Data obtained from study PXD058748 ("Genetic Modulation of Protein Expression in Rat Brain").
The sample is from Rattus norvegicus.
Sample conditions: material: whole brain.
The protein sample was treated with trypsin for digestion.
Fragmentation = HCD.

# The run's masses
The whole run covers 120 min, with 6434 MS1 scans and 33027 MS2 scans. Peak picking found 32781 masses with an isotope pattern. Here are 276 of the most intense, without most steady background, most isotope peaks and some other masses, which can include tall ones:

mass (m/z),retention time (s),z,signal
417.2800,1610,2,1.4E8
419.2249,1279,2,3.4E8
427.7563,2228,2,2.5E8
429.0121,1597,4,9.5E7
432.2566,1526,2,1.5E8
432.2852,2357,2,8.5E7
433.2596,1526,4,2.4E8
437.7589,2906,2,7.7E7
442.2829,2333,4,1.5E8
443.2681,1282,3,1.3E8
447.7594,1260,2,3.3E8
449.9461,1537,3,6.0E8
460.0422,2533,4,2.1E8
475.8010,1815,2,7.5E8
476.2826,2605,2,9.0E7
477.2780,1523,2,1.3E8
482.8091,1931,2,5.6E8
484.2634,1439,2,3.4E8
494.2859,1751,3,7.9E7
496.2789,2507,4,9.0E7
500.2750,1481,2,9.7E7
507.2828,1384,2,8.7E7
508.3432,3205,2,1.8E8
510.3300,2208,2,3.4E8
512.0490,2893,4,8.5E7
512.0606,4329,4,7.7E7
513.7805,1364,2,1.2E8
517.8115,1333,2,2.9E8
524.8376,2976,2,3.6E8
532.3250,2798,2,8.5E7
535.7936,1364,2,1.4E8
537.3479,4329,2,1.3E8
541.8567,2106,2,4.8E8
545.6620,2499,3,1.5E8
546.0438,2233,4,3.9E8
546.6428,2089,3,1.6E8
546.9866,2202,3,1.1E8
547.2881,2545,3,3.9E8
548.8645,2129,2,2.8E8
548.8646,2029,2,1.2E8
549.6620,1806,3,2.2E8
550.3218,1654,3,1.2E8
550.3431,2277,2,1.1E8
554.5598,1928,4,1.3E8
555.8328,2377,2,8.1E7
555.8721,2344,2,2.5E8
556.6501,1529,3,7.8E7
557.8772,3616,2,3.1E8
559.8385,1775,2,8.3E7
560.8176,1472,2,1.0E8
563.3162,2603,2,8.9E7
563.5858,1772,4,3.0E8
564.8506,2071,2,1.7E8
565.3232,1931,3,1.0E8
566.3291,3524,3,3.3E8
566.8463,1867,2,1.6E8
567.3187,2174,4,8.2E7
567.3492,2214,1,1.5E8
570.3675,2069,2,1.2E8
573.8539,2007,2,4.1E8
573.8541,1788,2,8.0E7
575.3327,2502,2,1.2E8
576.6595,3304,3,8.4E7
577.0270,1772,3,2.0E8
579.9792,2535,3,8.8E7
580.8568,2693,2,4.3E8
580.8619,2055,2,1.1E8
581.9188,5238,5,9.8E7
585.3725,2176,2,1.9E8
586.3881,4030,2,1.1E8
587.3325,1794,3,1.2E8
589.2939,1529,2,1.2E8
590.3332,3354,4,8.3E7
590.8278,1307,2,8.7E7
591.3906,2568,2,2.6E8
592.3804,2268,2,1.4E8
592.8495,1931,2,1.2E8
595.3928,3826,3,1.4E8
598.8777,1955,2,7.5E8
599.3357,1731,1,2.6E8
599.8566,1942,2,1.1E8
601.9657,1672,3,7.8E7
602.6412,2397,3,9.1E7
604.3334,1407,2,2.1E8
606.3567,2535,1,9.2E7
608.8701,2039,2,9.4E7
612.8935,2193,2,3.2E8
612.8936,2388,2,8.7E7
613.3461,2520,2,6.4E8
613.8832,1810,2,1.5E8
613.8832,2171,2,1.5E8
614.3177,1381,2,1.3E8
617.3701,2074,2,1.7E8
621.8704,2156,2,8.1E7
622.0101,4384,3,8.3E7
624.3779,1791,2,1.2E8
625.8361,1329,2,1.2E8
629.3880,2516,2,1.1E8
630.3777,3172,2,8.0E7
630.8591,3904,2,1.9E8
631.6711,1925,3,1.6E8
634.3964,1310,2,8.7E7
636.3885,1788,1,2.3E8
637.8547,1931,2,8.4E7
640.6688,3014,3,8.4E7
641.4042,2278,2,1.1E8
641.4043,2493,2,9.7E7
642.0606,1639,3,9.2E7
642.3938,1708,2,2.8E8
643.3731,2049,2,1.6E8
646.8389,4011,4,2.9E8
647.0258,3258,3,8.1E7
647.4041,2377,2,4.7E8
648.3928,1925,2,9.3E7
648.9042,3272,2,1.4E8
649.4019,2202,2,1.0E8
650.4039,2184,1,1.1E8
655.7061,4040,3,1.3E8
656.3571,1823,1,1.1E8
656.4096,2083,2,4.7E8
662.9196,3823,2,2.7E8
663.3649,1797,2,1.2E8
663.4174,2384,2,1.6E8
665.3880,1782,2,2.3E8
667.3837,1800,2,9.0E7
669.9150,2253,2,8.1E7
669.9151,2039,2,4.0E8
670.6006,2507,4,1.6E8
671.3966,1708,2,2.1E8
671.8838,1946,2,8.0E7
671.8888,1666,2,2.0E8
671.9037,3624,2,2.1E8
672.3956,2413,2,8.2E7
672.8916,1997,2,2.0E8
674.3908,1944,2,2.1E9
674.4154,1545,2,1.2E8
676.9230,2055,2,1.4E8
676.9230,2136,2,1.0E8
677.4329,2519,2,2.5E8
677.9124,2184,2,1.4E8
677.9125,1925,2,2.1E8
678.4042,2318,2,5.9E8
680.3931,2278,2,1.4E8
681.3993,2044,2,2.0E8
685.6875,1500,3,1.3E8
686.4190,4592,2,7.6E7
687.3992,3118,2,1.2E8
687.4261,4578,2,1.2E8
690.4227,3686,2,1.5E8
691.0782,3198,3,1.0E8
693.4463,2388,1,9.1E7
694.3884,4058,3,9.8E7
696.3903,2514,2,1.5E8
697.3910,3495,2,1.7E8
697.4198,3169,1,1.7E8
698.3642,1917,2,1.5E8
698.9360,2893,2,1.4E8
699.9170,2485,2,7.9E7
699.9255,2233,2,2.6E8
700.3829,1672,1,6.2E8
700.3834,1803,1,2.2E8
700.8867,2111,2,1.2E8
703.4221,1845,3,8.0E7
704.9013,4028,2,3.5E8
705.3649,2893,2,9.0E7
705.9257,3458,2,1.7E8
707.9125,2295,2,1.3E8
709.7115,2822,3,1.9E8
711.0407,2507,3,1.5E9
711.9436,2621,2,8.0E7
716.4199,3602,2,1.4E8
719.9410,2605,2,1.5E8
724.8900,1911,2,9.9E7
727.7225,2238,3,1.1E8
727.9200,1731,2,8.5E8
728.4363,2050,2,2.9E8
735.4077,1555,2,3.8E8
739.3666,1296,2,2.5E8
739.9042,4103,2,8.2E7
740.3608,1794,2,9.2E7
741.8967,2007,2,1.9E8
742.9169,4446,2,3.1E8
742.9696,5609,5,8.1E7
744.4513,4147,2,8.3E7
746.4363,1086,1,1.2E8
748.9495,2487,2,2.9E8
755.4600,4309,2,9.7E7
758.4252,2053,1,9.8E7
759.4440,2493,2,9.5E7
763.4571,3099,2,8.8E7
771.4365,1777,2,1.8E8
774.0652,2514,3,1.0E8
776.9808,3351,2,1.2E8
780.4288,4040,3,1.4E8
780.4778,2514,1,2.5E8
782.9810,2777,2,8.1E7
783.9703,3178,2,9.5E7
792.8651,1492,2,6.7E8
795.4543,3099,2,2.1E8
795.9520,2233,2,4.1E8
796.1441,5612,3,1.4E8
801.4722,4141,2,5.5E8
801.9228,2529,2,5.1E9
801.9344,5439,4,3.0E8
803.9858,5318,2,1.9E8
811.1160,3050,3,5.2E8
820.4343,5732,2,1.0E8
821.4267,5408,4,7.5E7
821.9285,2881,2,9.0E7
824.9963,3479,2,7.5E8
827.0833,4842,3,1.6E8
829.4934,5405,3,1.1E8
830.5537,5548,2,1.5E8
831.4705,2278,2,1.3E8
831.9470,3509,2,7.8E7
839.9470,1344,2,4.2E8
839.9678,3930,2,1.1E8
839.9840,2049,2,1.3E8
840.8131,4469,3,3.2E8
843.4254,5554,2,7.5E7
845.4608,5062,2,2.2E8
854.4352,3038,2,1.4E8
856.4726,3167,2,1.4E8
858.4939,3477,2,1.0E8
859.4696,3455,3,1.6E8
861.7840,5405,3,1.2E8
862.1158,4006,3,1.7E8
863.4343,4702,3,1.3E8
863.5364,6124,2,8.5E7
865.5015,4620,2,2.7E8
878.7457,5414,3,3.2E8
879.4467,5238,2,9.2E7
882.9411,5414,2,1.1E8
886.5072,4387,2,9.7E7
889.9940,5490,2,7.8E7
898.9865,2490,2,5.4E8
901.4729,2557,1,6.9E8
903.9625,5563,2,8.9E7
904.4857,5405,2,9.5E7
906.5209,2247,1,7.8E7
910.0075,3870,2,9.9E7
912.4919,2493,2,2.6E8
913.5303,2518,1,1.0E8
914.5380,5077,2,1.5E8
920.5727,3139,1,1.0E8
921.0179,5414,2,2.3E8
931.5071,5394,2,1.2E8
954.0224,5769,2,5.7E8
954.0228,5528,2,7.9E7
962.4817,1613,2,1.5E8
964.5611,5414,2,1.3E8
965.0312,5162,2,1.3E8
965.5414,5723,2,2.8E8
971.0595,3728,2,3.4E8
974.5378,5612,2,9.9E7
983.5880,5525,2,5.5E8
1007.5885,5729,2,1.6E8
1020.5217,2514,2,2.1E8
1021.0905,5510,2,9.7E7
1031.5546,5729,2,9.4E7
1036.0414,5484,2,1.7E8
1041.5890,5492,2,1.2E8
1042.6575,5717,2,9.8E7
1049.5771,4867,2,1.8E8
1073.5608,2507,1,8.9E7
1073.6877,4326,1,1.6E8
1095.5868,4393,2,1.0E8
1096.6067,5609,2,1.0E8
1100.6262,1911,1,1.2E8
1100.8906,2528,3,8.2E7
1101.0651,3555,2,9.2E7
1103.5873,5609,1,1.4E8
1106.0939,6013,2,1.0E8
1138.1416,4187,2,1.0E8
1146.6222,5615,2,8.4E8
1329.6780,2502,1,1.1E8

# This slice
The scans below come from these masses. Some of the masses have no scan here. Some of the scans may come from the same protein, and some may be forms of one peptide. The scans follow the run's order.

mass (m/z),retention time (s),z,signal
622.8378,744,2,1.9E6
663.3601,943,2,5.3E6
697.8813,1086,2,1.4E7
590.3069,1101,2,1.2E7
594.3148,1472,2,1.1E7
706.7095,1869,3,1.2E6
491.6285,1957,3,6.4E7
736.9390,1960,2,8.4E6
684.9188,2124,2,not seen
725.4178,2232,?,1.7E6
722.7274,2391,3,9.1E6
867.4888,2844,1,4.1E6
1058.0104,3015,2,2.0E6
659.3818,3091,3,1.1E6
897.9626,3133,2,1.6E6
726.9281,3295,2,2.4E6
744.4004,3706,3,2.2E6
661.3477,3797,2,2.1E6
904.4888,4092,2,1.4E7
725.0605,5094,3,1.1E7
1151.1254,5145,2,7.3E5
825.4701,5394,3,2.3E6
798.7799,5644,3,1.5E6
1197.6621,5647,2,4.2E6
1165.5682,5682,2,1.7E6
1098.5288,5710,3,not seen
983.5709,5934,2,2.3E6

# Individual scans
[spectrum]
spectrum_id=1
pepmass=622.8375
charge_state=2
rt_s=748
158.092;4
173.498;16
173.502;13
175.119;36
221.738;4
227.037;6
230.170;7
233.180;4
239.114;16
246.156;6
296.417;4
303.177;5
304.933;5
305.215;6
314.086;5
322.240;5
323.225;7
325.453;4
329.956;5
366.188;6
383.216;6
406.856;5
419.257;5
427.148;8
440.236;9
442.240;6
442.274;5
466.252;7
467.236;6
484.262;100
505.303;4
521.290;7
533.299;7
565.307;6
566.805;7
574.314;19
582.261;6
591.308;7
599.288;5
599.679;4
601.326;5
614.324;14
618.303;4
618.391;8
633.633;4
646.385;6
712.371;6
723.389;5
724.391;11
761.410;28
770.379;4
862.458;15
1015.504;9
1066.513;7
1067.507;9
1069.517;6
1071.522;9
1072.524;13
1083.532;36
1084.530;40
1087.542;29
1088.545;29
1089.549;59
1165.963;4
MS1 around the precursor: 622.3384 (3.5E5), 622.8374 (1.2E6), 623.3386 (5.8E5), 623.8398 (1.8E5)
Proposed sequence: (tmtpro)-NNIDTHAR
ID confidence: secure, 99%
Annotated peaks: y1 (175.119) | y2 (246.156) | y3 (383.216) | y4 (484.262) | y5 (599.288) | y6 (712.371) | b1 (419.257) | b2 (533.299) | b3 (646.385) | b4 (761.410) | b5 (862.458) | y1-NH3 (158.092) | y3-NH3 (366.188) | y4-H2O (466.252) | y4-NH3 (467.236) | y5-NH3 (582.261) | a2 (505.303) | a3 (618.391) | prec-NH3++ (614.324) | tag ion (305.215)

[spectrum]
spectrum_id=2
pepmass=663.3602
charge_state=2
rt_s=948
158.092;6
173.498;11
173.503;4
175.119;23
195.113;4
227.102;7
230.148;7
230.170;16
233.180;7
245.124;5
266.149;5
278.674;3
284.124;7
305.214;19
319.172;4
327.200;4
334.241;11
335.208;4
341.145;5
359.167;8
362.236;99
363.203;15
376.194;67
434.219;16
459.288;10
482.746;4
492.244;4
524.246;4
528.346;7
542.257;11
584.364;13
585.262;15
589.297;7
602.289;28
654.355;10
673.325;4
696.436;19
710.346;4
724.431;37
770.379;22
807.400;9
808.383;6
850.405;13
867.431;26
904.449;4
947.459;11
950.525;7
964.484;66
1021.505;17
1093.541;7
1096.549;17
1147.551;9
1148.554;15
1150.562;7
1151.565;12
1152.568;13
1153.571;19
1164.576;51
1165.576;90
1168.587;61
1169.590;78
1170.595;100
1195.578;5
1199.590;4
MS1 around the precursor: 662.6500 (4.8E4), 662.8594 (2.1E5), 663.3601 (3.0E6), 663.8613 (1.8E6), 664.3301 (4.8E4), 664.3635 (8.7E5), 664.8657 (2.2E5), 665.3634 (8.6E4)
Proposed sequence: (tmtpro)-GPPPAPEGGSR
ID confidence: secure, 99%
Annotated peaks: y1 (175.119) | y3 (319.172) | y4 (376.194) | y6 (602.289) | y7 (673.325) | y8 (770.379) | y9 (867.431) | y9++ (434.219) | y10 (964.484) | y10++ (482.746) | b1 (362.236) | b2 (459.288) | b5 (724.431) | b7 (950.525) | y1-NH3 (158.092) | y2-NH3 (245.124) | y4-NH3 (359.167) | y6-NH3 (585.262) | y9-NH3 (850.405) | y10-NH3 (947.459) | a1 (334.241) | a3 (528.346) | a5 (696.436) | prec-H2O++ (654.355) | int PP (195.113) | int PE (227.102) | int PPA (266.149) | int PEG (284.124) | int PEGG (341.145) | int PPPA (363.203) | int PPAPE (492.244) | int PPPAPE (589.297) | tag ion (305.214)

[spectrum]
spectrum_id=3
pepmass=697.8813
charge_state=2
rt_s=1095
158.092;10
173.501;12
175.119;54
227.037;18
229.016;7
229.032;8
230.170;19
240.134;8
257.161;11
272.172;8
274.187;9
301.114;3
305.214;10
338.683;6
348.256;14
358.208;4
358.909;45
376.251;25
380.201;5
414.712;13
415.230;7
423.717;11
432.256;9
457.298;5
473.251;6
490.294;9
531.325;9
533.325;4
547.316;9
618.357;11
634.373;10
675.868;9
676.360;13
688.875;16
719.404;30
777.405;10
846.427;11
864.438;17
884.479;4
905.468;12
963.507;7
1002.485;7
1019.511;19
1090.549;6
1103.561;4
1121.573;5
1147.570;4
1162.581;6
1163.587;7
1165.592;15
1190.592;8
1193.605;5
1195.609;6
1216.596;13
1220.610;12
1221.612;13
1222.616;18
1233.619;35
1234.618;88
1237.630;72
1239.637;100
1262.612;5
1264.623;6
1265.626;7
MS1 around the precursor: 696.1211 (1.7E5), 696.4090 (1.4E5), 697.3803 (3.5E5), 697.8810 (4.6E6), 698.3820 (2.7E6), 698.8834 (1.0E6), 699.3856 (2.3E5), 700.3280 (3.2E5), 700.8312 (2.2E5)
Proposed sequence: (tmtpro)-ANGETSVGTVR
ID confidence: secure, 99%
Annotated peaks: y1 (175.119) | y2 (274.187) | y4 (432.256) | y5 (531.325) | y6 (618.357) | y7 (719.404) | y9 (905.468) | y10 (1019.511) | b1 (376.251) | b2 (490.294) | b3 (547.316) | b4 (676.360) | b5 (777.405) | b6 (864.438) | b7 (963.507) | b9 (1121.573) | y1-NH3 (158.092) | y2-NH3 (257.161) | y3-NH3 (358.208) | y4-NH3 (415.230) | y10-NH3 (1002.485) | b6-H2O (846.427) | b9-H2O (1103.561) | a1 (348.256) | prec-H2O++ (688.875) | int NGE (301.114) | tag ion (305.214)

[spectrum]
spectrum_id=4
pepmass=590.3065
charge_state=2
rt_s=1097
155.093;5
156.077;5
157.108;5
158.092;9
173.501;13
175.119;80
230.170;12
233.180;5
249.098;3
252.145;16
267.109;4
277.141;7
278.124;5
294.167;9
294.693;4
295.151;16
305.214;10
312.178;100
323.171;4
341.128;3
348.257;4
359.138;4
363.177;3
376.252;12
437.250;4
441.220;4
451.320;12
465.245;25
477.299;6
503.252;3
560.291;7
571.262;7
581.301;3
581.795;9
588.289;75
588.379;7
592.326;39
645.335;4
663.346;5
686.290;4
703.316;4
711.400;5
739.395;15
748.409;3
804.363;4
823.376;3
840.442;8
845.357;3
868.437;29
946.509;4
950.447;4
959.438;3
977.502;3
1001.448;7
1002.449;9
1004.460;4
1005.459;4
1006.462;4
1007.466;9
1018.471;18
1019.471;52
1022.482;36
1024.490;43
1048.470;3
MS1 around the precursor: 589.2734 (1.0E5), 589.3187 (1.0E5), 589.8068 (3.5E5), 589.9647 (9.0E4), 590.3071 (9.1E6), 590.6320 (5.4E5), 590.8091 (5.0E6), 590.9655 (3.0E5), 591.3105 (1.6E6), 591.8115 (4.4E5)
Proposed sequence: (tmtpro)-ATDFEHR
ID confidence: secure, 99%
Annotated peaks: y1 (175.119) | y2 (312.178) | y3 (441.220) | y4 (588.289) | y5 (703.316) | y6 (804.363) | b1 (376.252) | b2 (477.299) | b3 (592.326) | b4 (739.395) | b5 (868.437) | b6++ (503.252) | y1-H2O (157.108) | y1-NH3 (158.092) | y2-H2O (294.167) | y2-NH3 (295.151) | y4-NH3 (571.262) | y5-NH3 (686.290) | a1 (348.257) | a4 (711.400) | a5 (840.442) | prec-H2O++ (581.301) | prec-NH3++ (581.795) | int EH-H2O (249.098) | int EH (267.109) | tag ion (305.214)
Probably co-isolated: (tmtpro)-C(cam)PTC(cam)PTC(cam)HK(tmtpro)/3 at m/z 590.30, with y1 (451.320) | y2 (588.379) | b3 (663.346) | y3 (748.409) | b4 (823.376) | y5 (946.509)

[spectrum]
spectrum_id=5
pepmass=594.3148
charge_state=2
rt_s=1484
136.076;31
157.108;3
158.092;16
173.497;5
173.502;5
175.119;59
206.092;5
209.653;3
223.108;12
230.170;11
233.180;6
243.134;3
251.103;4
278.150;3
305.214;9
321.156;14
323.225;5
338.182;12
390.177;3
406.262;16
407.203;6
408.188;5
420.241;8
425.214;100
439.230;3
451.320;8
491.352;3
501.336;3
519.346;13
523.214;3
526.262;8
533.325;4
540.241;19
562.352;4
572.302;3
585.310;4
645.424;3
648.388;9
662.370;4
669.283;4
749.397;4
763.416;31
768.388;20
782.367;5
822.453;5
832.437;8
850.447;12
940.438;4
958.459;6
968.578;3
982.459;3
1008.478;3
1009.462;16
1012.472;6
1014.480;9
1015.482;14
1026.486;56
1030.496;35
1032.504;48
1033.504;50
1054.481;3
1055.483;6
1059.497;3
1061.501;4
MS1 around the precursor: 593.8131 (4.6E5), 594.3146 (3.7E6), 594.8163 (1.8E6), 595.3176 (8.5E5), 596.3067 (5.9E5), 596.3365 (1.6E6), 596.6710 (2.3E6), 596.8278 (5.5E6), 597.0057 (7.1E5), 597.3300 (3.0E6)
Proposed sequence: (tmtpro)-DIESTYR
ID confidence: secure, 99%
Annotated peaks: y1 (175.119) | y2 (338.182) | y3 (439.230) | y4 (526.262) | y6 (768.388) | b1 (420.241) | b2 (533.325) | b3 (662.370) | b4 (749.397) | b5 (850.447) | y1-H2O (157.108) | y1-NH3 (158.092) | y2-NH3 (321.156) | b5-H2O (832.437) | a5 (822.453) | prec-H2O++ (585.310) | immonium Y (136.076) | tag ion (305.214)

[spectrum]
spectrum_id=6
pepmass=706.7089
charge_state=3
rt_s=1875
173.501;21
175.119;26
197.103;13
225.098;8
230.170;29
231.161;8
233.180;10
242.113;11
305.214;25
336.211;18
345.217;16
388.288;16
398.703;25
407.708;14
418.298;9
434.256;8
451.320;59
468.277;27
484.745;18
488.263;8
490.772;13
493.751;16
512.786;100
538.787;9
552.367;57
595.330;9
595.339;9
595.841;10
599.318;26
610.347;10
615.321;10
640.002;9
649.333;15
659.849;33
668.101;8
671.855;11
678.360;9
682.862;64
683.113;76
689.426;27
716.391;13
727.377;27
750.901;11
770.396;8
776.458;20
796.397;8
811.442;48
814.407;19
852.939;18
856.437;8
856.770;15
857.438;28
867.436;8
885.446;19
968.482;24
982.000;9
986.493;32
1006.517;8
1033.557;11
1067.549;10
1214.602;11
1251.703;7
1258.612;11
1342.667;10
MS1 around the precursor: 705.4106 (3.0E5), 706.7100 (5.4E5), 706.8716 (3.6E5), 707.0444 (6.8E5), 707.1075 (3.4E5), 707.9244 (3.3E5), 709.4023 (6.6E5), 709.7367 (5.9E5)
Proposed sequence: (tmtpro)-YMQSATVEQSHTK(tmtpro)
ID confidence: secure, 99%
Annotated peaks: y1 (451.320) | y2 (552.367) | y3 (689.426) | y3++ (345.217) | y4 (776.458) | y6 (1033.557) | b1 (468.277) | b2 (599.318) | b3 (727.377) | b4 (814.407) | b5 (885.446) | b6 (986.493) | b8 (1214.602) | b9 (1342.667) | y3-H2O++ (336.211) | b4-H2O (796.397) | b5-H2O (867.436) | b6-H2O (968.482) | b7-H2O (1067.549) | tag ion (305.214)

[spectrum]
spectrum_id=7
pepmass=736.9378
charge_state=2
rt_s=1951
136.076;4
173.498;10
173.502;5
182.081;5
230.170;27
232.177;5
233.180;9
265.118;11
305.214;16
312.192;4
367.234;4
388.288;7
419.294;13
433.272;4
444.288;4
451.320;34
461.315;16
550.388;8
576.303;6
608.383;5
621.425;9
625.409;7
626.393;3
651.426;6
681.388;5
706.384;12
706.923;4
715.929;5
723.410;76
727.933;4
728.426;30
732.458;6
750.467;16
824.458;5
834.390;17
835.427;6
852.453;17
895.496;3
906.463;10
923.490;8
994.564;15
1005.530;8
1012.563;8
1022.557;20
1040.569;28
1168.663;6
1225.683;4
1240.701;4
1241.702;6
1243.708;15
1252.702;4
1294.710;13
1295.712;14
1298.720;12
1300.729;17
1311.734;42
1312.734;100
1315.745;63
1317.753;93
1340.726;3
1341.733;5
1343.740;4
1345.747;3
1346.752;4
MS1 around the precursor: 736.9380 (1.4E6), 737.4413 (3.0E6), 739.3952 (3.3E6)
Proposed sequence: (tmtpro)-RFDEAVK(tmtpro)
ID confidence: secure, 99%
Annotated peaks: y1 (451.320) | y2 (550.388) | y3 (621.425) | y4 (750.467) | y6 (1012.563) | b1 (461.315) | b2 (608.383) | b3 (723.410) | b4 (852.453) | b5 (923.490) | b6 (1022.557) | y4-H2O (732.458) | b3-NH3 (706.384) | b4-NH3 (835.427) | b5-NH3 (906.463) | b6-NH3 (1005.530) | a4 (824.458) | a5 (895.496) | a6 (994.564) | prec-H2O++ (727.933) | prec-NH3++ (728.426) | tag ion (305.214)

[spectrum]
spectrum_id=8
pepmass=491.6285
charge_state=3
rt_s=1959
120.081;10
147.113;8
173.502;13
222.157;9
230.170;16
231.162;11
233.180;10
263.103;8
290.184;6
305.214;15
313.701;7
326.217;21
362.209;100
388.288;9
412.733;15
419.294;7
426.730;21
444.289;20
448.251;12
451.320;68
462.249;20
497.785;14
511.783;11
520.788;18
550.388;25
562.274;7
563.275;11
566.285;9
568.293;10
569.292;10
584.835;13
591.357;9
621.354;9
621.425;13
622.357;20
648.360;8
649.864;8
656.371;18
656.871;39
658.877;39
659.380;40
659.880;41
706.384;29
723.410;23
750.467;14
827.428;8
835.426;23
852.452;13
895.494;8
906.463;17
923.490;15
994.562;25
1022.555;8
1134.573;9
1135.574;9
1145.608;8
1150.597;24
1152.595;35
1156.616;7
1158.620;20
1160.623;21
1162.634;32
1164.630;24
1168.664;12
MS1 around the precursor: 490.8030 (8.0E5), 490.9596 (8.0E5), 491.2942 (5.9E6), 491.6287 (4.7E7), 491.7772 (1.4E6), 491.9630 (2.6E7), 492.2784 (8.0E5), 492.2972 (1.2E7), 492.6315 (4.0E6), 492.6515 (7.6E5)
The same neutral mass as scan 7, in a different charge state and at about the same time. The peaks in common include that scan's b3, b4, b5, b6, y1, y2, y3 and y4.
Proposed sequence: (tmtpro)-RFDEAVK(tmtpro)
ID confidence: secure, 99%
Annotated peaks: y1 (451.320) | y2 (550.388) | y3 (621.425) | y4 (750.467) | b1++ (231.162) | b3 (723.410) | b3++ (362.209) | b4 (852.452) | b4++ (426.730) | b5 (923.490) | b5++ (462.249) | b6 (1022.555) | b6++ (511.783) | b2-NH3 (591.357) | b3-NH3 (706.384) | b4-NH3 (835.426) | b5-NH3 (906.463) | a5 (895.494) | a6 (994.562) | int FD (263.103) | immonium F (120.081) | tag ion (305.214)

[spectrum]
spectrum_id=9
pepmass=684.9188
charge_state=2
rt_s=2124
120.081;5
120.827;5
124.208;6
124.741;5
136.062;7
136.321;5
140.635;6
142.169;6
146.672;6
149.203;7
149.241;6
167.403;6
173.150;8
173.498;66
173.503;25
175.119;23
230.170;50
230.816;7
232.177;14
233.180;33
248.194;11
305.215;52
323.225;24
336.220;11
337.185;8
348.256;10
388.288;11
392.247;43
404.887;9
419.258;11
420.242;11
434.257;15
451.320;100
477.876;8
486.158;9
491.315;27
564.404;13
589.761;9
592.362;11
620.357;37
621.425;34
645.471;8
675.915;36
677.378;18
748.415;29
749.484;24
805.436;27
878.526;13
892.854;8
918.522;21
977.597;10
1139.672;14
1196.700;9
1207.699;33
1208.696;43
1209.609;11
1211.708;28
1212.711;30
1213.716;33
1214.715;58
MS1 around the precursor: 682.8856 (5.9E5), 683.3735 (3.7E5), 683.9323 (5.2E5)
Proposed sequence: (tmtpro)-SVEGAGLK(tmtpro)
ID confidence: secure, 99%
Annotated peaks: y1 (451.320) | y2 (564.404) | y3 (621.425) | y5 (749.484) | y6 (878.526) | y7 (977.597) | b1 (392.247) | b2 (491.315) | b3 (620.357) | b4 (677.378) | b5 (748.415) | b6 (805.436) | b7 (918.522) | a3 (592.362) | prec-H2O++ (675.915) | tag ion (305.215)

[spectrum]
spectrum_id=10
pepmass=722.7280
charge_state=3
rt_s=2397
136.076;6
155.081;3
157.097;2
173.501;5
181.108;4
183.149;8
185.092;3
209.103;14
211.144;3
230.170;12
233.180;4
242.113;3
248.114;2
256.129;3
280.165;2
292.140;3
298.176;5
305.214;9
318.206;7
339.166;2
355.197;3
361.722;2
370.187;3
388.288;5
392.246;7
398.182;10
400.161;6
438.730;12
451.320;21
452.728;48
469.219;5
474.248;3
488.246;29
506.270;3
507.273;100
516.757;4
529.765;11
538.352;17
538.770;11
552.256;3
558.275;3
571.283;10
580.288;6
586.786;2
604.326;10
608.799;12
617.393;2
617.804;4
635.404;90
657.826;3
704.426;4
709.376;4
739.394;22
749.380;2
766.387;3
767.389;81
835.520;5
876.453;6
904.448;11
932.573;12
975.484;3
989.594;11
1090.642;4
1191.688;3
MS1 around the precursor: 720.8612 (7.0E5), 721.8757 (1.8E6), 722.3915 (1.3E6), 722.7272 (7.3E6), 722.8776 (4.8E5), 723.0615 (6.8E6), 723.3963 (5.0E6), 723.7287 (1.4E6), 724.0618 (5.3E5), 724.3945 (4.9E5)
Proposed sequence: (tmtpro)-SDPYHATTGPLSPSK(tmtpro)
ID confidence: secure, 99%
Annotated peaks: y1 (451.320) | y2 (538.352) | y3 (635.404) | y3++ (318.206) | y4++ (361.722) | y5 (835.520) | y6 (932.573) | y7 (989.594) | y8 (1090.642) | y9 (1191.688) | b1 (392.246) | b2 (507.273) | b3 (604.326) | b4 (767.389) | b5 (904.448) | b5++ (452.728) | b6 (975.484) | b6++ (488.246) | b7++ (538.770) | b9++ (617.804) | b12++ (766.387) | y3-H2O (617.393) | y4-H2O (704.426) | b4-H2O (749.380) | b7-H2O++ (529.765) | b8-H2O++ (580.288) | b9-H2O++ (608.799) | a4 (739.394) | a5 (876.453) | int GP (155.081) | int SP-CO (157.097) | int HA-CO (181.108) | int PL-CO (183.149) | int SP (185.092) | int HA (209.103) | int PL (211.144) | int TGP (256.129) | int PLS-H2O (280.165) | int PLS (298.176) | int GPLS (355.197) | int PYH (398.182) | int PYHA (469.219) | immonium Y (136.076) | tag ion (305.214)

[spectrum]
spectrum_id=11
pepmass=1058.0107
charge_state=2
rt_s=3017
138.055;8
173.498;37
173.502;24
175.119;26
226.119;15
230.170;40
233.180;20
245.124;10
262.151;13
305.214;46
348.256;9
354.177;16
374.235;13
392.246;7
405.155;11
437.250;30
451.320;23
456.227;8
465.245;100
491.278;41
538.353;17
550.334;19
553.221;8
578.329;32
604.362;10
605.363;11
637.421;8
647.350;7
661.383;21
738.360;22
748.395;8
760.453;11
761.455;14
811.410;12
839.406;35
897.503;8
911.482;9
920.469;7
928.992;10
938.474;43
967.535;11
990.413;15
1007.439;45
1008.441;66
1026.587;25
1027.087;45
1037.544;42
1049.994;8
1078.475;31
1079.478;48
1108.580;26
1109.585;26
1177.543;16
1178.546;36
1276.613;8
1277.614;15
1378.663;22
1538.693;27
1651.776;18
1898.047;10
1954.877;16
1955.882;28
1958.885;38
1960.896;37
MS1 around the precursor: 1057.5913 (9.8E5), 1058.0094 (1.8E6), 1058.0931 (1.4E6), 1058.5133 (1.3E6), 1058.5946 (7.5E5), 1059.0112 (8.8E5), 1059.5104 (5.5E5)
Proposed sequence: (tmtpro)-C(cam)IC(cam)TVVAPQQTMC(cam)SR
ID confidence: secure, 99%
Annotated peaks: y1 (175.119) | y2 (262.151) | y4 (553.221) | y8 (1007.439) | y9 (1078.475) | y10 (1177.543) | y11 (1276.613) | b1 (465.245) | b2 (578.329) | b3 (738.360) | b4 (839.406) | b5 (938.474) | b6 (1037.544) | b7 (1108.580) | y2-NH3 (245.124) | y3-NH3 (405.155) | y8-NH3 (990.413) | b5-H2O (920.469) | a1 (437.250) | a2 (550.334) | a4 (811.410) | int PQQ (354.177) | tag ion (305.214) | b7 13C (1109.585)

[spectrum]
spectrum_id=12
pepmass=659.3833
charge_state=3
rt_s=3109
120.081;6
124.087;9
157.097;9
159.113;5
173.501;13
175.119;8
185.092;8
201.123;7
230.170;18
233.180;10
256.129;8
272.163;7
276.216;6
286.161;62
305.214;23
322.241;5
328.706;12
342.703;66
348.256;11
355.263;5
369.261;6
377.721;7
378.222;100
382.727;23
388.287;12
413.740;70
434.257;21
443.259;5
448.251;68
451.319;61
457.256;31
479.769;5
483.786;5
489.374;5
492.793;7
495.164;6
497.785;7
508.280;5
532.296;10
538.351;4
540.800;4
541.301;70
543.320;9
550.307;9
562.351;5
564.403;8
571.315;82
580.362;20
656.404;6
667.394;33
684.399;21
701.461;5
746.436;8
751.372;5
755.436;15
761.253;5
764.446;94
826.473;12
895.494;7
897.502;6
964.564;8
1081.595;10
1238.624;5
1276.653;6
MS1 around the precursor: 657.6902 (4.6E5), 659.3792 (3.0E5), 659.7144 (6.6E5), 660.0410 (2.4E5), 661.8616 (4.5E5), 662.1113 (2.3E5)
Proposed sequence: (tmtpro)-EHIAASVSIPSEK(tmtpro)
ID confidence: secure, 99%
Annotated peaks: y1 (451.319) | y2 (580.362) | y3 (667.394) | y4 (764.446) | y4++ (382.727) | y6 (964.564) | b1 (434.257) | b2 (571.315) | b2++ (286.161) | b3 (684.399) | b3++ (342.703) | b4 (755.436) | b4++ (378.222) | b5 (826.473) | b5++ (413.740) | b6++ (457.256) | b8++ (550.307) | y2-H2O (562.351) | y4-H2O (746.436) | b6-H2O (895.494) | b6-H2O++ (448.251) | b7-H2O++ (497.785) | b8-H2O (1081.595) | b8-H2O++ (541.301) | a2 (543.320) | a3 (656.404) | int PS-CO (157.097) | int PS (185.092) | int SI (201.123) | tag ion (305.214)

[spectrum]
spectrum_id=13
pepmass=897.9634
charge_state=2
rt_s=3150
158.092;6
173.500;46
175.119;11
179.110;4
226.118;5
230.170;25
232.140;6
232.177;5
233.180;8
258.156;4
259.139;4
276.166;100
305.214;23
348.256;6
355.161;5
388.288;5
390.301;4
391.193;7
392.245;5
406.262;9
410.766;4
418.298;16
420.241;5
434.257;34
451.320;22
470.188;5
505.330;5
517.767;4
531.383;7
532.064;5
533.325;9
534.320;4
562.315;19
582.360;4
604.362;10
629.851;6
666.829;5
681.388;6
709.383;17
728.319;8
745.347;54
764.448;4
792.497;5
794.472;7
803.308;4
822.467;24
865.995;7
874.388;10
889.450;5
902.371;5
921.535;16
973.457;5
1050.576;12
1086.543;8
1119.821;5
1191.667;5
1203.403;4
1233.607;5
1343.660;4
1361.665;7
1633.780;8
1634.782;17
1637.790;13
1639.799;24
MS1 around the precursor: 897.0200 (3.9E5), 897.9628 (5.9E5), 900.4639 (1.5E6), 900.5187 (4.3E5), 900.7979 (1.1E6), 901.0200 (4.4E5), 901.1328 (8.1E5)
Proposed sequence: (tmtpro)-EQFLVEPQEDTR
ID confidence: secure, 99%
Annotated peaks: y1 (175.119) | y2 (276.166) | y3 (391.193) | y6 (745.347) | y7 (874.388) | y8 (973.457) | y9 (1086.543) | y10 (1233.607) | y11 (1361.665) | b1 (434.257) | b2 (562.315) | b3 (709.383) | b4 (822.467) | b5 (921.535) | b6 (1050.576) | y1-NH3 (158.092) | y2-H2O (258.156) | y2-NH3 (259.139) | y6-NH3 (728.319) | y11-H2O (1343.660) | a1 (406.262) | a2 (534.320) | a3 (681.388) | a4 (794.472) | prec-NH3++ (889.450) | int PQ (226.118) | int EPQ (355.161) | int PQED (470.188) | tag ion (305.214)

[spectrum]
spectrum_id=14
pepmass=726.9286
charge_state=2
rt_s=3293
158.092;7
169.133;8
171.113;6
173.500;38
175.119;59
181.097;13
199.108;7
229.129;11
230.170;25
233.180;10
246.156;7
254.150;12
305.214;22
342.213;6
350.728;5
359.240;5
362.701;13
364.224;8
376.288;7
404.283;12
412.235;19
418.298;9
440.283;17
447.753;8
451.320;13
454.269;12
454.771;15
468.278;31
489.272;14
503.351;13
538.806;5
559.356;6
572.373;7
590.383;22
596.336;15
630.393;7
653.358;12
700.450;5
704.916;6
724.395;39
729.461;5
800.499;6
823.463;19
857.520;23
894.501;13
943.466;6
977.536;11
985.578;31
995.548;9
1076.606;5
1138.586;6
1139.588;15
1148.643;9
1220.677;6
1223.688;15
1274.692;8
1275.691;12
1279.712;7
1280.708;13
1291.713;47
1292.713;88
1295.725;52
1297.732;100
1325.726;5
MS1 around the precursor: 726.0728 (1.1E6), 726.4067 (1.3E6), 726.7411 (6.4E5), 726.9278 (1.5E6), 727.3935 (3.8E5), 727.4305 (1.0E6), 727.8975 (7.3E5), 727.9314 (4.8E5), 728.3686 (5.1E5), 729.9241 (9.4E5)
Proposed sequence: (tmtpro)-YQGAVATVIAR
ID confidence: secure, 99%
Annotated peaks: y1 (175.119) | y2 (246.156) | y3 (359.240) | y5 (559.356) | y6 (630.393) | y7 (729.461) | y8 (800.499) | y9 (857.520) | y10 (985.578) | b1 (468.278) | b2 (596.336) | b3 (653.358) | b4 (724.395) | b5 (823.463) | b6 (894.501) | b7 (995.548) | y1-NH3 (158.092) | y2-NH3 (229.129) | y3-NH3 (342.213) | b7-H2O (977.536) | b8-H2O (1076.606) | a1 (440.283) | tag ion (305.214)

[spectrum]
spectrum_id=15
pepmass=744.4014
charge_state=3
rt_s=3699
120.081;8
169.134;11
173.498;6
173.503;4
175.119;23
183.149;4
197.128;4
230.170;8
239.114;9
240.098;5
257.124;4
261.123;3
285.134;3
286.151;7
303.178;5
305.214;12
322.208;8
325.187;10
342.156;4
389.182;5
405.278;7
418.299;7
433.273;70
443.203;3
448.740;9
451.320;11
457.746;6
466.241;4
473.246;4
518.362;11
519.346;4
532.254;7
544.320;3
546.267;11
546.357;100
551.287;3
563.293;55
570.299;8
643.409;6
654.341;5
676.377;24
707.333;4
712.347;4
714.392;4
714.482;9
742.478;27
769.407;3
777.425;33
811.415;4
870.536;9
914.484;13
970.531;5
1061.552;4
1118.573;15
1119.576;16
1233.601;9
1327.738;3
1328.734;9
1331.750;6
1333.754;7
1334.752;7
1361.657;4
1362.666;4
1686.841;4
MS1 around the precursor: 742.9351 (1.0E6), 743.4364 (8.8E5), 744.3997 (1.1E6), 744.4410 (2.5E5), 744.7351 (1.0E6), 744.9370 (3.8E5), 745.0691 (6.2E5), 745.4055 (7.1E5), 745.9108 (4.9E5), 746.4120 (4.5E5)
Proposed sequence: (tmtpro)-QLPVQQDGFHTLPYQR
ID confidence: secure, 99%
Annotated peaks: y1 (175.119) | y2 (303.178) | y3 (466.241) | y4 (563.293) | y5 (676.377) | y6 (777.425) | y7 (914.484) | y7++ (457.746) | y8 (1061.552) | y9 (1118.573) | y10 (1233.601) | y11 (1361.657) | b1 (433.273) | b2 (546.357) | b3 (643.409) | b4 (742.478) | b5 (870.536) | y2-NH3 (286.151) | y4-NH3 (546.267) | y7-H2O++ (448.740) | b11-H2O++ (769.407) | a1 (405.278) | a2 (518.362) | a4 (714.482) | int PV-CO (169.134) | int PV (197.128) | int HT (239.114) | int QQ (257.124) | int PY (261.123) | int FH (285.134) | int PVQ (325.187) | int GFH (342.156) | int PYQ (389.182) | int GFHT (443.203) | immonium F (120.081) | tag ion (305.214) | y9 13C (1119.576) | y11 13C (1362.666)

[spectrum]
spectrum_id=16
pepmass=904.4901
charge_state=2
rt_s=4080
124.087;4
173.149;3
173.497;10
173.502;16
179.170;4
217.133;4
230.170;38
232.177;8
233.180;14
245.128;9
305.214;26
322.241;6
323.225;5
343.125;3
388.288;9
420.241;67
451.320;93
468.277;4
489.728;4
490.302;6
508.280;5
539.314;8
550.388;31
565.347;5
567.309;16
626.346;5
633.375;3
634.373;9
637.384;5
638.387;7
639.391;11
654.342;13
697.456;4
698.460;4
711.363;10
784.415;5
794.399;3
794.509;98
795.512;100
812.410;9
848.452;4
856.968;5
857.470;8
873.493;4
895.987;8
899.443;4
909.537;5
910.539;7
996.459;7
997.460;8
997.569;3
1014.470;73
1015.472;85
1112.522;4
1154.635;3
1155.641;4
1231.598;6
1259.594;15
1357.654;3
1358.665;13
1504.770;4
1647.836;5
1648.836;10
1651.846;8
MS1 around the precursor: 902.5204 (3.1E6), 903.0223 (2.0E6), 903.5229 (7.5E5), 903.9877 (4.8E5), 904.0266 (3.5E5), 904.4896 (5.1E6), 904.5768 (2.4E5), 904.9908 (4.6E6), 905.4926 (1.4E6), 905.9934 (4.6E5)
Proposed sequence: (tmtpro)-DFSGTSDPFVK(tmtpro)
ID confidence: secure, 99%
Annotated peaks: y1 (451.320) | y2 (550.388) | y3 (697.456) | y4 (794.509) | y5 (909.537) | y8 (1154.635) | b1 (420.241) | b2 (567.309) | b3 (654.342) | b4 (711.363) | b5 (812.410) | b6 (899.443) | b7 (1014.470) | b10 (1357.654) | b5-H2O (794.399) | b7-H2O (996.459) | a2 (539.314) | a3 (626.346) | a5 (784.415) | int PF-CO (217.133) | int PF (245.128) | tag ion (305.214) | y4 13C (795.512) | b7-H2O 13C (997.460) | b7 13C (1015.472) | y8 13C (1155.641)

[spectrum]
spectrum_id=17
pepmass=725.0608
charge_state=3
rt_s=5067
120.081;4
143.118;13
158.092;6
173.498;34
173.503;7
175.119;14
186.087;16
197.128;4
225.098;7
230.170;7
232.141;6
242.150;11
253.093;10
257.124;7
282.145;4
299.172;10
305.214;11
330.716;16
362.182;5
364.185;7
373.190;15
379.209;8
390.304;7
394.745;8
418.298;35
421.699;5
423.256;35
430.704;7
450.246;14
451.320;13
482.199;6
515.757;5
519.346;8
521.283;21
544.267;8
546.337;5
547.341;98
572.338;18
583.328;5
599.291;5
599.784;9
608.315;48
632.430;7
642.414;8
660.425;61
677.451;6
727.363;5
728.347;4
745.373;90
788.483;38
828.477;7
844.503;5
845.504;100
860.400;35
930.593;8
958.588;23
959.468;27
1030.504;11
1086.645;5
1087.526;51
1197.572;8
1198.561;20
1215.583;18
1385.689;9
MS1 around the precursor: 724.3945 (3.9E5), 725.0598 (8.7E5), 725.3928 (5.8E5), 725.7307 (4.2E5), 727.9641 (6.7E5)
Proposed sequence: (tmtpro)-LELQGIQGAVDHSAAFGR
ID confidence: secure, 99%
Annotated peaks: y1 (175.119) | y2 (232.141) | y3 (379.209) | y4 (450.246) | y5 (521.283) | y6 (608.315) | y7 (745.373) | y7++ (373.190) | y8 (860.400) | y8++ (430.704) | y9 (959.468) | y10 (1030.504) | y10++ (515.757) | y11 (1087.526) | y11++ (544.267) | y12 (1215.583) | y14 (1385.689) | b1 (418.298) | b2 (547.341) | b3 (660.425) | b4 (788.483) | b5 (845.504) | b6 (958.588) | b7 (1086.645) | y1-NH3 (158.092) | y3-NH3 (362.182) | y7-H2O (727.363) | y7-NH3 (728.347) | y7-H2O++ (364.185) | y8-H2O++ (421.699) | y12-H2O (1197.572) | y12-NH3 (1198.561) | y12-H2O++ (599.291) | y12-NH3++ (599.784) | b3-H2O (642.414) | b5-NH3 (828.477) | a1 (390.304) | a2 (519.346) | a3 (632.430) | a6 (930.593) | int QG (186.087) | int HS (225.098) | int LQ (242.150) | int DH (253.093) | int QGA (257.124) | int LQG (299.172) | immonium F (120.081) | tag ion (305.214)

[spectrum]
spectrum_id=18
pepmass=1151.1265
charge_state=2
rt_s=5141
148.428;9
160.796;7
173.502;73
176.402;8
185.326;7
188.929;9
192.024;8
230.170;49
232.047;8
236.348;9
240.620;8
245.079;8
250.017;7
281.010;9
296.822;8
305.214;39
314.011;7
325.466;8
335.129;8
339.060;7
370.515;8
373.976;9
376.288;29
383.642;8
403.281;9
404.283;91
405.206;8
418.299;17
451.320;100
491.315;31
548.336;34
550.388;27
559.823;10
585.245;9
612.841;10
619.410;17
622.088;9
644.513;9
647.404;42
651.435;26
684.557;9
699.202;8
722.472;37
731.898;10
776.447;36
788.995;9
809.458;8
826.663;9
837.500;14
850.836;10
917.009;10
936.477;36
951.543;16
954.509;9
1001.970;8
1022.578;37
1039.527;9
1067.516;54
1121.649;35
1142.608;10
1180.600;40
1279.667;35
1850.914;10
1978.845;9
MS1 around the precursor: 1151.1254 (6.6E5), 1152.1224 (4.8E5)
Proposed sequence: (tmtpro)-VSGVEC(cam)MIVANDATVK(tmtpro)
ID confidence: secure, 99%
Annotated peaks: y1 (451.320) | y2 (550.388) | y3 (651.435) | y4 (722.472) | y5 (837.500) | y6 (951.543) | y7 (1022.578) | y8 (1121.649) | b1 (404.283) | b2 (491.315) | b3 (548.336) | b4 (647.404) | b5 (776.447) | b6 (936.477) | b7 (1067.516) | b8 (1180.600) | b9 (1279.667) | b15 (1850.914) | a1 (376.288) | a4 (619.410) | a7 (1039.527) | prec-NH3++ (1142.608) | tag ion (305.214)

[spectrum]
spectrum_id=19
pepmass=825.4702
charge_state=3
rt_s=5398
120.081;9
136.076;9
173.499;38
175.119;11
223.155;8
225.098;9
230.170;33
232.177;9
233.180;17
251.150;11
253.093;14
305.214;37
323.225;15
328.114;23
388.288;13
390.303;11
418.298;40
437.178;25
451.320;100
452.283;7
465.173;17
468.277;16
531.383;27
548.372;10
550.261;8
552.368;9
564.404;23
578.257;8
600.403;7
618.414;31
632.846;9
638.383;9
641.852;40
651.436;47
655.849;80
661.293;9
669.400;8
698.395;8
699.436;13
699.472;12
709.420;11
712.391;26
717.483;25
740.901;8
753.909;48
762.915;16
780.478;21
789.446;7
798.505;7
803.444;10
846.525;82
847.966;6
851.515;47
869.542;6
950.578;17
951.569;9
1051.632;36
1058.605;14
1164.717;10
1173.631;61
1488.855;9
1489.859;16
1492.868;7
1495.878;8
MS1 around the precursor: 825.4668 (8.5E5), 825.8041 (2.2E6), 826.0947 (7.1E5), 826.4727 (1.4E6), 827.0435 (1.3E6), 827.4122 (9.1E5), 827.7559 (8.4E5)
Proposed sequence: (tmtpro)-LLSVEPDDHLTVAESLK(tmtpro)
ID confidence: secure, 99%
Annotated peaks: y1 (451.320) | y2 (564.404) | y3 (651.436) | y4 (780.478) | y5 (851.515) | y6 (950.578) | y7 (1051.632) | y8 (1164.717) | b1 (418.298) | b2 (531.383) | b3 (618.414) | b4 (717.483) | b5 (846.525) | b7 (1058.605) | b8 (1173.631) | b9++ (655.849) | b10++ (712.391) | b11++ (762.915) | b13++ (847.966) | b3-H2O (600.403) | b4-H2O (699.472) | b11-H2O++ (753.909) | b12-H2O++ (803.444) | a1 (390.303) | int HL-CO (223.155) | int DH-CO (225.098) | int HL (251.150) | int DH (253.093) | int PDD (328.114) | int PDDH (465.173) | int PDDHL (578.257) | tag ion (305.214)

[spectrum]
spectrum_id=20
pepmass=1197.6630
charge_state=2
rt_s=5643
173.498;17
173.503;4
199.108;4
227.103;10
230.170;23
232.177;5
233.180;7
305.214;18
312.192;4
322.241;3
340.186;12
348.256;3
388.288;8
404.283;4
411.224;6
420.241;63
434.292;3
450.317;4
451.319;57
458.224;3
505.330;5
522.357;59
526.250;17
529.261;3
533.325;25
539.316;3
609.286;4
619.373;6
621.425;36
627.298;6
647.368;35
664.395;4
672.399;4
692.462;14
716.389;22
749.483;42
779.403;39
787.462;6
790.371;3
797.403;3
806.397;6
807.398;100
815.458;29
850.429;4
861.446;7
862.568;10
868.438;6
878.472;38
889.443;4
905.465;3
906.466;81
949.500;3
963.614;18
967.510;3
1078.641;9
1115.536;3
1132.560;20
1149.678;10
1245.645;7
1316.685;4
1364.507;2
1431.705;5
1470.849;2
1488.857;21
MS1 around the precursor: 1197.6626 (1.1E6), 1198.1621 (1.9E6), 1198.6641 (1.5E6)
Proposed sequence: (tmtpro)-DLNC(cam)VPEIADTLGAVAK(tmtpro)
ID confidence: secure, 99%
Annotated peaks: y1 (451.319) | y2 (522.357) | y3 (621.425) | y4 (692.462) | y5 (749.483) | y6 (862.568) | y7 (963.614) | y8 (1078.641) | y9 (1149.678) | y12 (1488.857) | b1 (420.241) | b2 (533.325) | b3 (647.368) | b4 (807.398) | b5 (906.466) | b7 (1132.560) | b8 (1245.645) | b9 (1316.685) | b10 (1431.705) | y1-NH3 (434.292) | y12-H2O (1470.849) | b4-NH3 (790.371) | b5-NH3 (889.443) | b7-NH3 (1115.536) | a2 (505.330) | a3 (619.373) | a4 (779.403) | a5 (878.472) | int PE-CO (199.108) | int PE (227.103) | int PEI (340.186) | int PEIA (411.224) | int PEIAD (526.250) | int PEIADT (627.298) | tag ion (305.214)

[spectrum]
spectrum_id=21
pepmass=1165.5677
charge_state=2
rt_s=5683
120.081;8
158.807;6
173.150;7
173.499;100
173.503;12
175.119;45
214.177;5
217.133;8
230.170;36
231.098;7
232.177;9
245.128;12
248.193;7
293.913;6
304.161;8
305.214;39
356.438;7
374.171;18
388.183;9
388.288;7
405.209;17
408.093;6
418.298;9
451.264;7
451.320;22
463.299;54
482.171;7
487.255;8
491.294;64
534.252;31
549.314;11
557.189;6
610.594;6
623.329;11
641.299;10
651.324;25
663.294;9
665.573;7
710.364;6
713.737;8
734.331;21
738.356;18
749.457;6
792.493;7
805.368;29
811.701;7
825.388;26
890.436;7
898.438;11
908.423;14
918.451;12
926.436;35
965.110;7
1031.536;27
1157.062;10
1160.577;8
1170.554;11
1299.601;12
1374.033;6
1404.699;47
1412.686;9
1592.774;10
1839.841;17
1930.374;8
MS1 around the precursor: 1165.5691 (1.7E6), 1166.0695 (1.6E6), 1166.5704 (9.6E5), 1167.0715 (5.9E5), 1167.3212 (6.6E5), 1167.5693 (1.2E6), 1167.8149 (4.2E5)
Proposed sequence: (tmtpro)-WC(cam)SSTPFELIAAEETER
ID confidence: secure, 99%
Annotated peaks: y1 (175.119) | y2 (304.161) | y3 (405.209) | y4 (534.252) | y5 (663.294) | y6 (734.331) | y7 (805.368) | y8 (918.451) | y9 (1031.536) | y10 (1160.577) | y12 (1404.699) | y14 (1592.774) | y16 (1839.841) | b1 (491.294) | b2 (651.324) | b3 (738.356) | b4 (825.388) | b5 (926.436) | b7 (1170.554) | b8 (1299.601) | b9 (1412.686) | y3-NH3 (388.183) | b5-H2O (908.423) | a1 (463.299) | a2 (623.329) | a3 (710.364) | a5 (898.438) | prec-NH3++ (1157.062) | int PF-CO (217.133) | int ET (231.098) | int PF (245.128) | int PFE (374.171) | int PFEL (487.255) | immonium F (120.081) | tag ion (305.214)

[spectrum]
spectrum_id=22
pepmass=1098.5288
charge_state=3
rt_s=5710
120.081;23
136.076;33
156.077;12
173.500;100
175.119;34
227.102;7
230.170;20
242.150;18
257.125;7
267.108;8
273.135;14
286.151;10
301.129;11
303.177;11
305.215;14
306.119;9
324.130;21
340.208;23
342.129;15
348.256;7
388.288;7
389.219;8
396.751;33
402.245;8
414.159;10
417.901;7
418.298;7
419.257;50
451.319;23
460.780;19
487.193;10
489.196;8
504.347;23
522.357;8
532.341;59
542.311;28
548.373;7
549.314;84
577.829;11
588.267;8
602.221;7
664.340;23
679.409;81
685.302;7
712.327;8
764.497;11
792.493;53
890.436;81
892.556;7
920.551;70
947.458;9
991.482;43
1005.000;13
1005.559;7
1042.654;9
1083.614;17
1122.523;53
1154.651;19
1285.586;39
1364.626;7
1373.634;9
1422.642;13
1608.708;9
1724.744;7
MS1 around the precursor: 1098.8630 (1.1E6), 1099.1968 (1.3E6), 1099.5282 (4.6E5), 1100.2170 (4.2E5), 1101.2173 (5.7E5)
Proposed sequence: (tmtpro)-NIFLQYASTEVDGEHYMTPEDFVQR
ID confidence: secure, 99%
Annotated peaks: y1 (175.119) | y2 (303.177) | y3 (402.245) | y4 (549.314) | y5 (664.340) | y7 (890.436) | y8 (991.482) | y9 (1122.523) | y10 (1285.586) | y11 (1422.642) | y13 (1608.708) | b1 (419.257) | b2 (532.341) | b3 (679.409) | b4 (792.493) | b5 (920.551) | b6 (1083.614) | b7 (1154.651) | b15++ (1005.000) | y2-NH3 (286.151) | b21-NH3++ (1364.626) | a2 (504.347) | a4 (764.497) | a5 (892.556) | int PE (227.102) | int LQ (242.150) | int EH (267.108) | int HY-CO (273.135) | int HY (301.129) | int GEH-H2O (306.119) | int GEH (324.130) | int PED (342.129) | int FLQ (389.219) | int GEHY (487.193) | int PEDF (489.196) | int PEDFV (588.267) | immonium F (120.081) | immonium Y (136.076) | tag ion (305.215)

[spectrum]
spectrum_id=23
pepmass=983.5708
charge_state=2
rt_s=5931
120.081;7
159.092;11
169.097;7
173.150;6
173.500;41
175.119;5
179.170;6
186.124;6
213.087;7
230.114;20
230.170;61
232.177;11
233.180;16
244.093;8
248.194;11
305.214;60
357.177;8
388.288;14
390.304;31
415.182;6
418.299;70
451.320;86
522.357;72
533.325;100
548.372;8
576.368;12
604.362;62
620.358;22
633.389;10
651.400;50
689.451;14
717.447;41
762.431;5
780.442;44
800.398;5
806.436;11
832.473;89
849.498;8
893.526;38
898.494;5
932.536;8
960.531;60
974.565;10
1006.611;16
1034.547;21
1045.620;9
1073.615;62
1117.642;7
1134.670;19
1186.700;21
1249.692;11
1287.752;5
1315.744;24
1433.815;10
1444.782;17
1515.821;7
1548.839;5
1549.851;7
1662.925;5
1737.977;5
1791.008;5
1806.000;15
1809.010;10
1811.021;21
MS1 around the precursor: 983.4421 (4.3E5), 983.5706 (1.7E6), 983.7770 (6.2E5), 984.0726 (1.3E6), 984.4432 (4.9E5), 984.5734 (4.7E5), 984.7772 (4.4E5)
Proposed sequence: (tmtpro)-LDALDQLLEEAK(tmtpro)
ID confidence: secure, 99%
Annotated peaks: y1 (451.320) | y2 (522.357) | y3 (651.400) | y4 (780.442) | y5 (893.526) | y6 (1006.611) | y7 (1134.670) | y8 (1249.692) | y10 (1433.815) | y11 (1548.839) | b1 (418.299) | b2 (533.325) | b3 (604.362) | b4 (717.447) | b5 (832.473) | b6 (960.531) | b7 (1073.615) | b8 (1186.700) | b9 (1315.744) | b10 (1444.782) | b11 (1515.821) | y3-H2O (633.389) | y4-H2O (762.431) | y7-NH3 (1117.642) | a1 (390.304) | a3 (576.368) | a4 (689.451) | a6 (932.536) | a7 (1045.620) | a9 (1287.752) | prec-H2O++ (974.565) | int DQ (244.093) | int LDQ (357.177) | int DALD (415.182) | tag ion (305.214) | y11 13C (1549.851)

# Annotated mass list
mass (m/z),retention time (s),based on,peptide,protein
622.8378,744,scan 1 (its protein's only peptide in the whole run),(tmtpro)-NNIDTHAR,Nrdc (rests on one peptide)
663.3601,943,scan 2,(tmtpro)-GPPPAPEGGSR,Bag6
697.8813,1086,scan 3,(tmtpro)-ANGETSVGTVR,Slc8a2
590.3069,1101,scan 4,(tmtpro)-ATDFEHR,Pfkp
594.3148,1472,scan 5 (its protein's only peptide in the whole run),(tmtpro)-DIESTYR,Clk4 (rests on one peptide)
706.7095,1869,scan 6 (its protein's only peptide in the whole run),(tmtpro)-YMQSATVEQSHTK(tmtpro),Sema4d (rests on one peptide)
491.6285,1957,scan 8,(tmtpro)-RFDEAVK(tmtpro),Pfkp
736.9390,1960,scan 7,(tmtpro)-RFDEAVK(tmtpro),Pfkp
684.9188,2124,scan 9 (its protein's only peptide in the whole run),(tmtpro)-SVEGAGLK(tmtpro),Fam171a2 (rests on one peptide)
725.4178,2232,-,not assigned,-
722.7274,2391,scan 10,(tmtpro)-SDPYHATTGPLSPSK(tmtpro),Gja1
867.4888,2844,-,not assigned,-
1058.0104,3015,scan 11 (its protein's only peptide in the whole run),(tmtpro)-C(cam)IC(cam)TVVAPQQTMC(cam)SR,Olfm1 (rests on one peptide)
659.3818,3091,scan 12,(tmtpro)-EHIAASVSIPSEK(tmtpro),Bag6
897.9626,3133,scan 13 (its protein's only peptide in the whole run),(tmtpro)-EQFLVEPQEDTR,Usp11 (rests on one peptide)
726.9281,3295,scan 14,(tmtpro)-YQGAVATVIAR,Pitpnm1
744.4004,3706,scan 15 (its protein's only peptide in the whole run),(tmtpro)-QLPVQQDGFHTLPYQR,Dlgap3 (rests on one peptide)
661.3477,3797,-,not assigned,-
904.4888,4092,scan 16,(tmtpro)-DFSGTSDPFVK(tmtpro),Syt7
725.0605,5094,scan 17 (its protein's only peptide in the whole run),(tmtpro)-LELQGIQGAVDHSAAFGR,Glod4 (rests on one peptide)
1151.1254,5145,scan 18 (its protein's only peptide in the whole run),(tmtpro)-VSGVEC(cam)MIVANDATVK(tmtpro),Mccc2 (rests on one peptide)
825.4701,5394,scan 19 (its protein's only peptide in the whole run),(tmtpro)-LLSVEPDDHLTVAESLK(tmtpro),Rcbtb2 (rests on one peptide)
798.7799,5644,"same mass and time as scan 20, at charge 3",(tmtpro)-DLNC(cam)VPEIADTLGAVAK(tmtpro),Prmt5
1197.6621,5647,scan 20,(tmtpro)-DLNC(cam)VPEIADTLGAVAK(tmtpro),Prmt5
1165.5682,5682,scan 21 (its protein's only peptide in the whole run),(tmtpro)-WC(cam)SSTPFELIAAEETER,Mturn (rests on one peptide)
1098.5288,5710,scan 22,(tmtpro)-NIFLQYASTEVDGEHYMTPEDFVQR,Slc25a12
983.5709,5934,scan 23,(tmtpro)-LDALDQLLEEAK(tmtpro),Gga3

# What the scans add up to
- Scans 2 and 12: 2 peptides of Large proline-rich protein BAG6 (Bag6, Q6MG49). These scans cover residues 44-56 and 1001-1011 of its 1146 residues.
- Scans 4, 7 and 8: 2 peptides of ATP-dependent 6-phosphofructokinase, platelet type (Pfkp, P47860). These scans cover residues 375-381 and 738-744 of its 788 residues.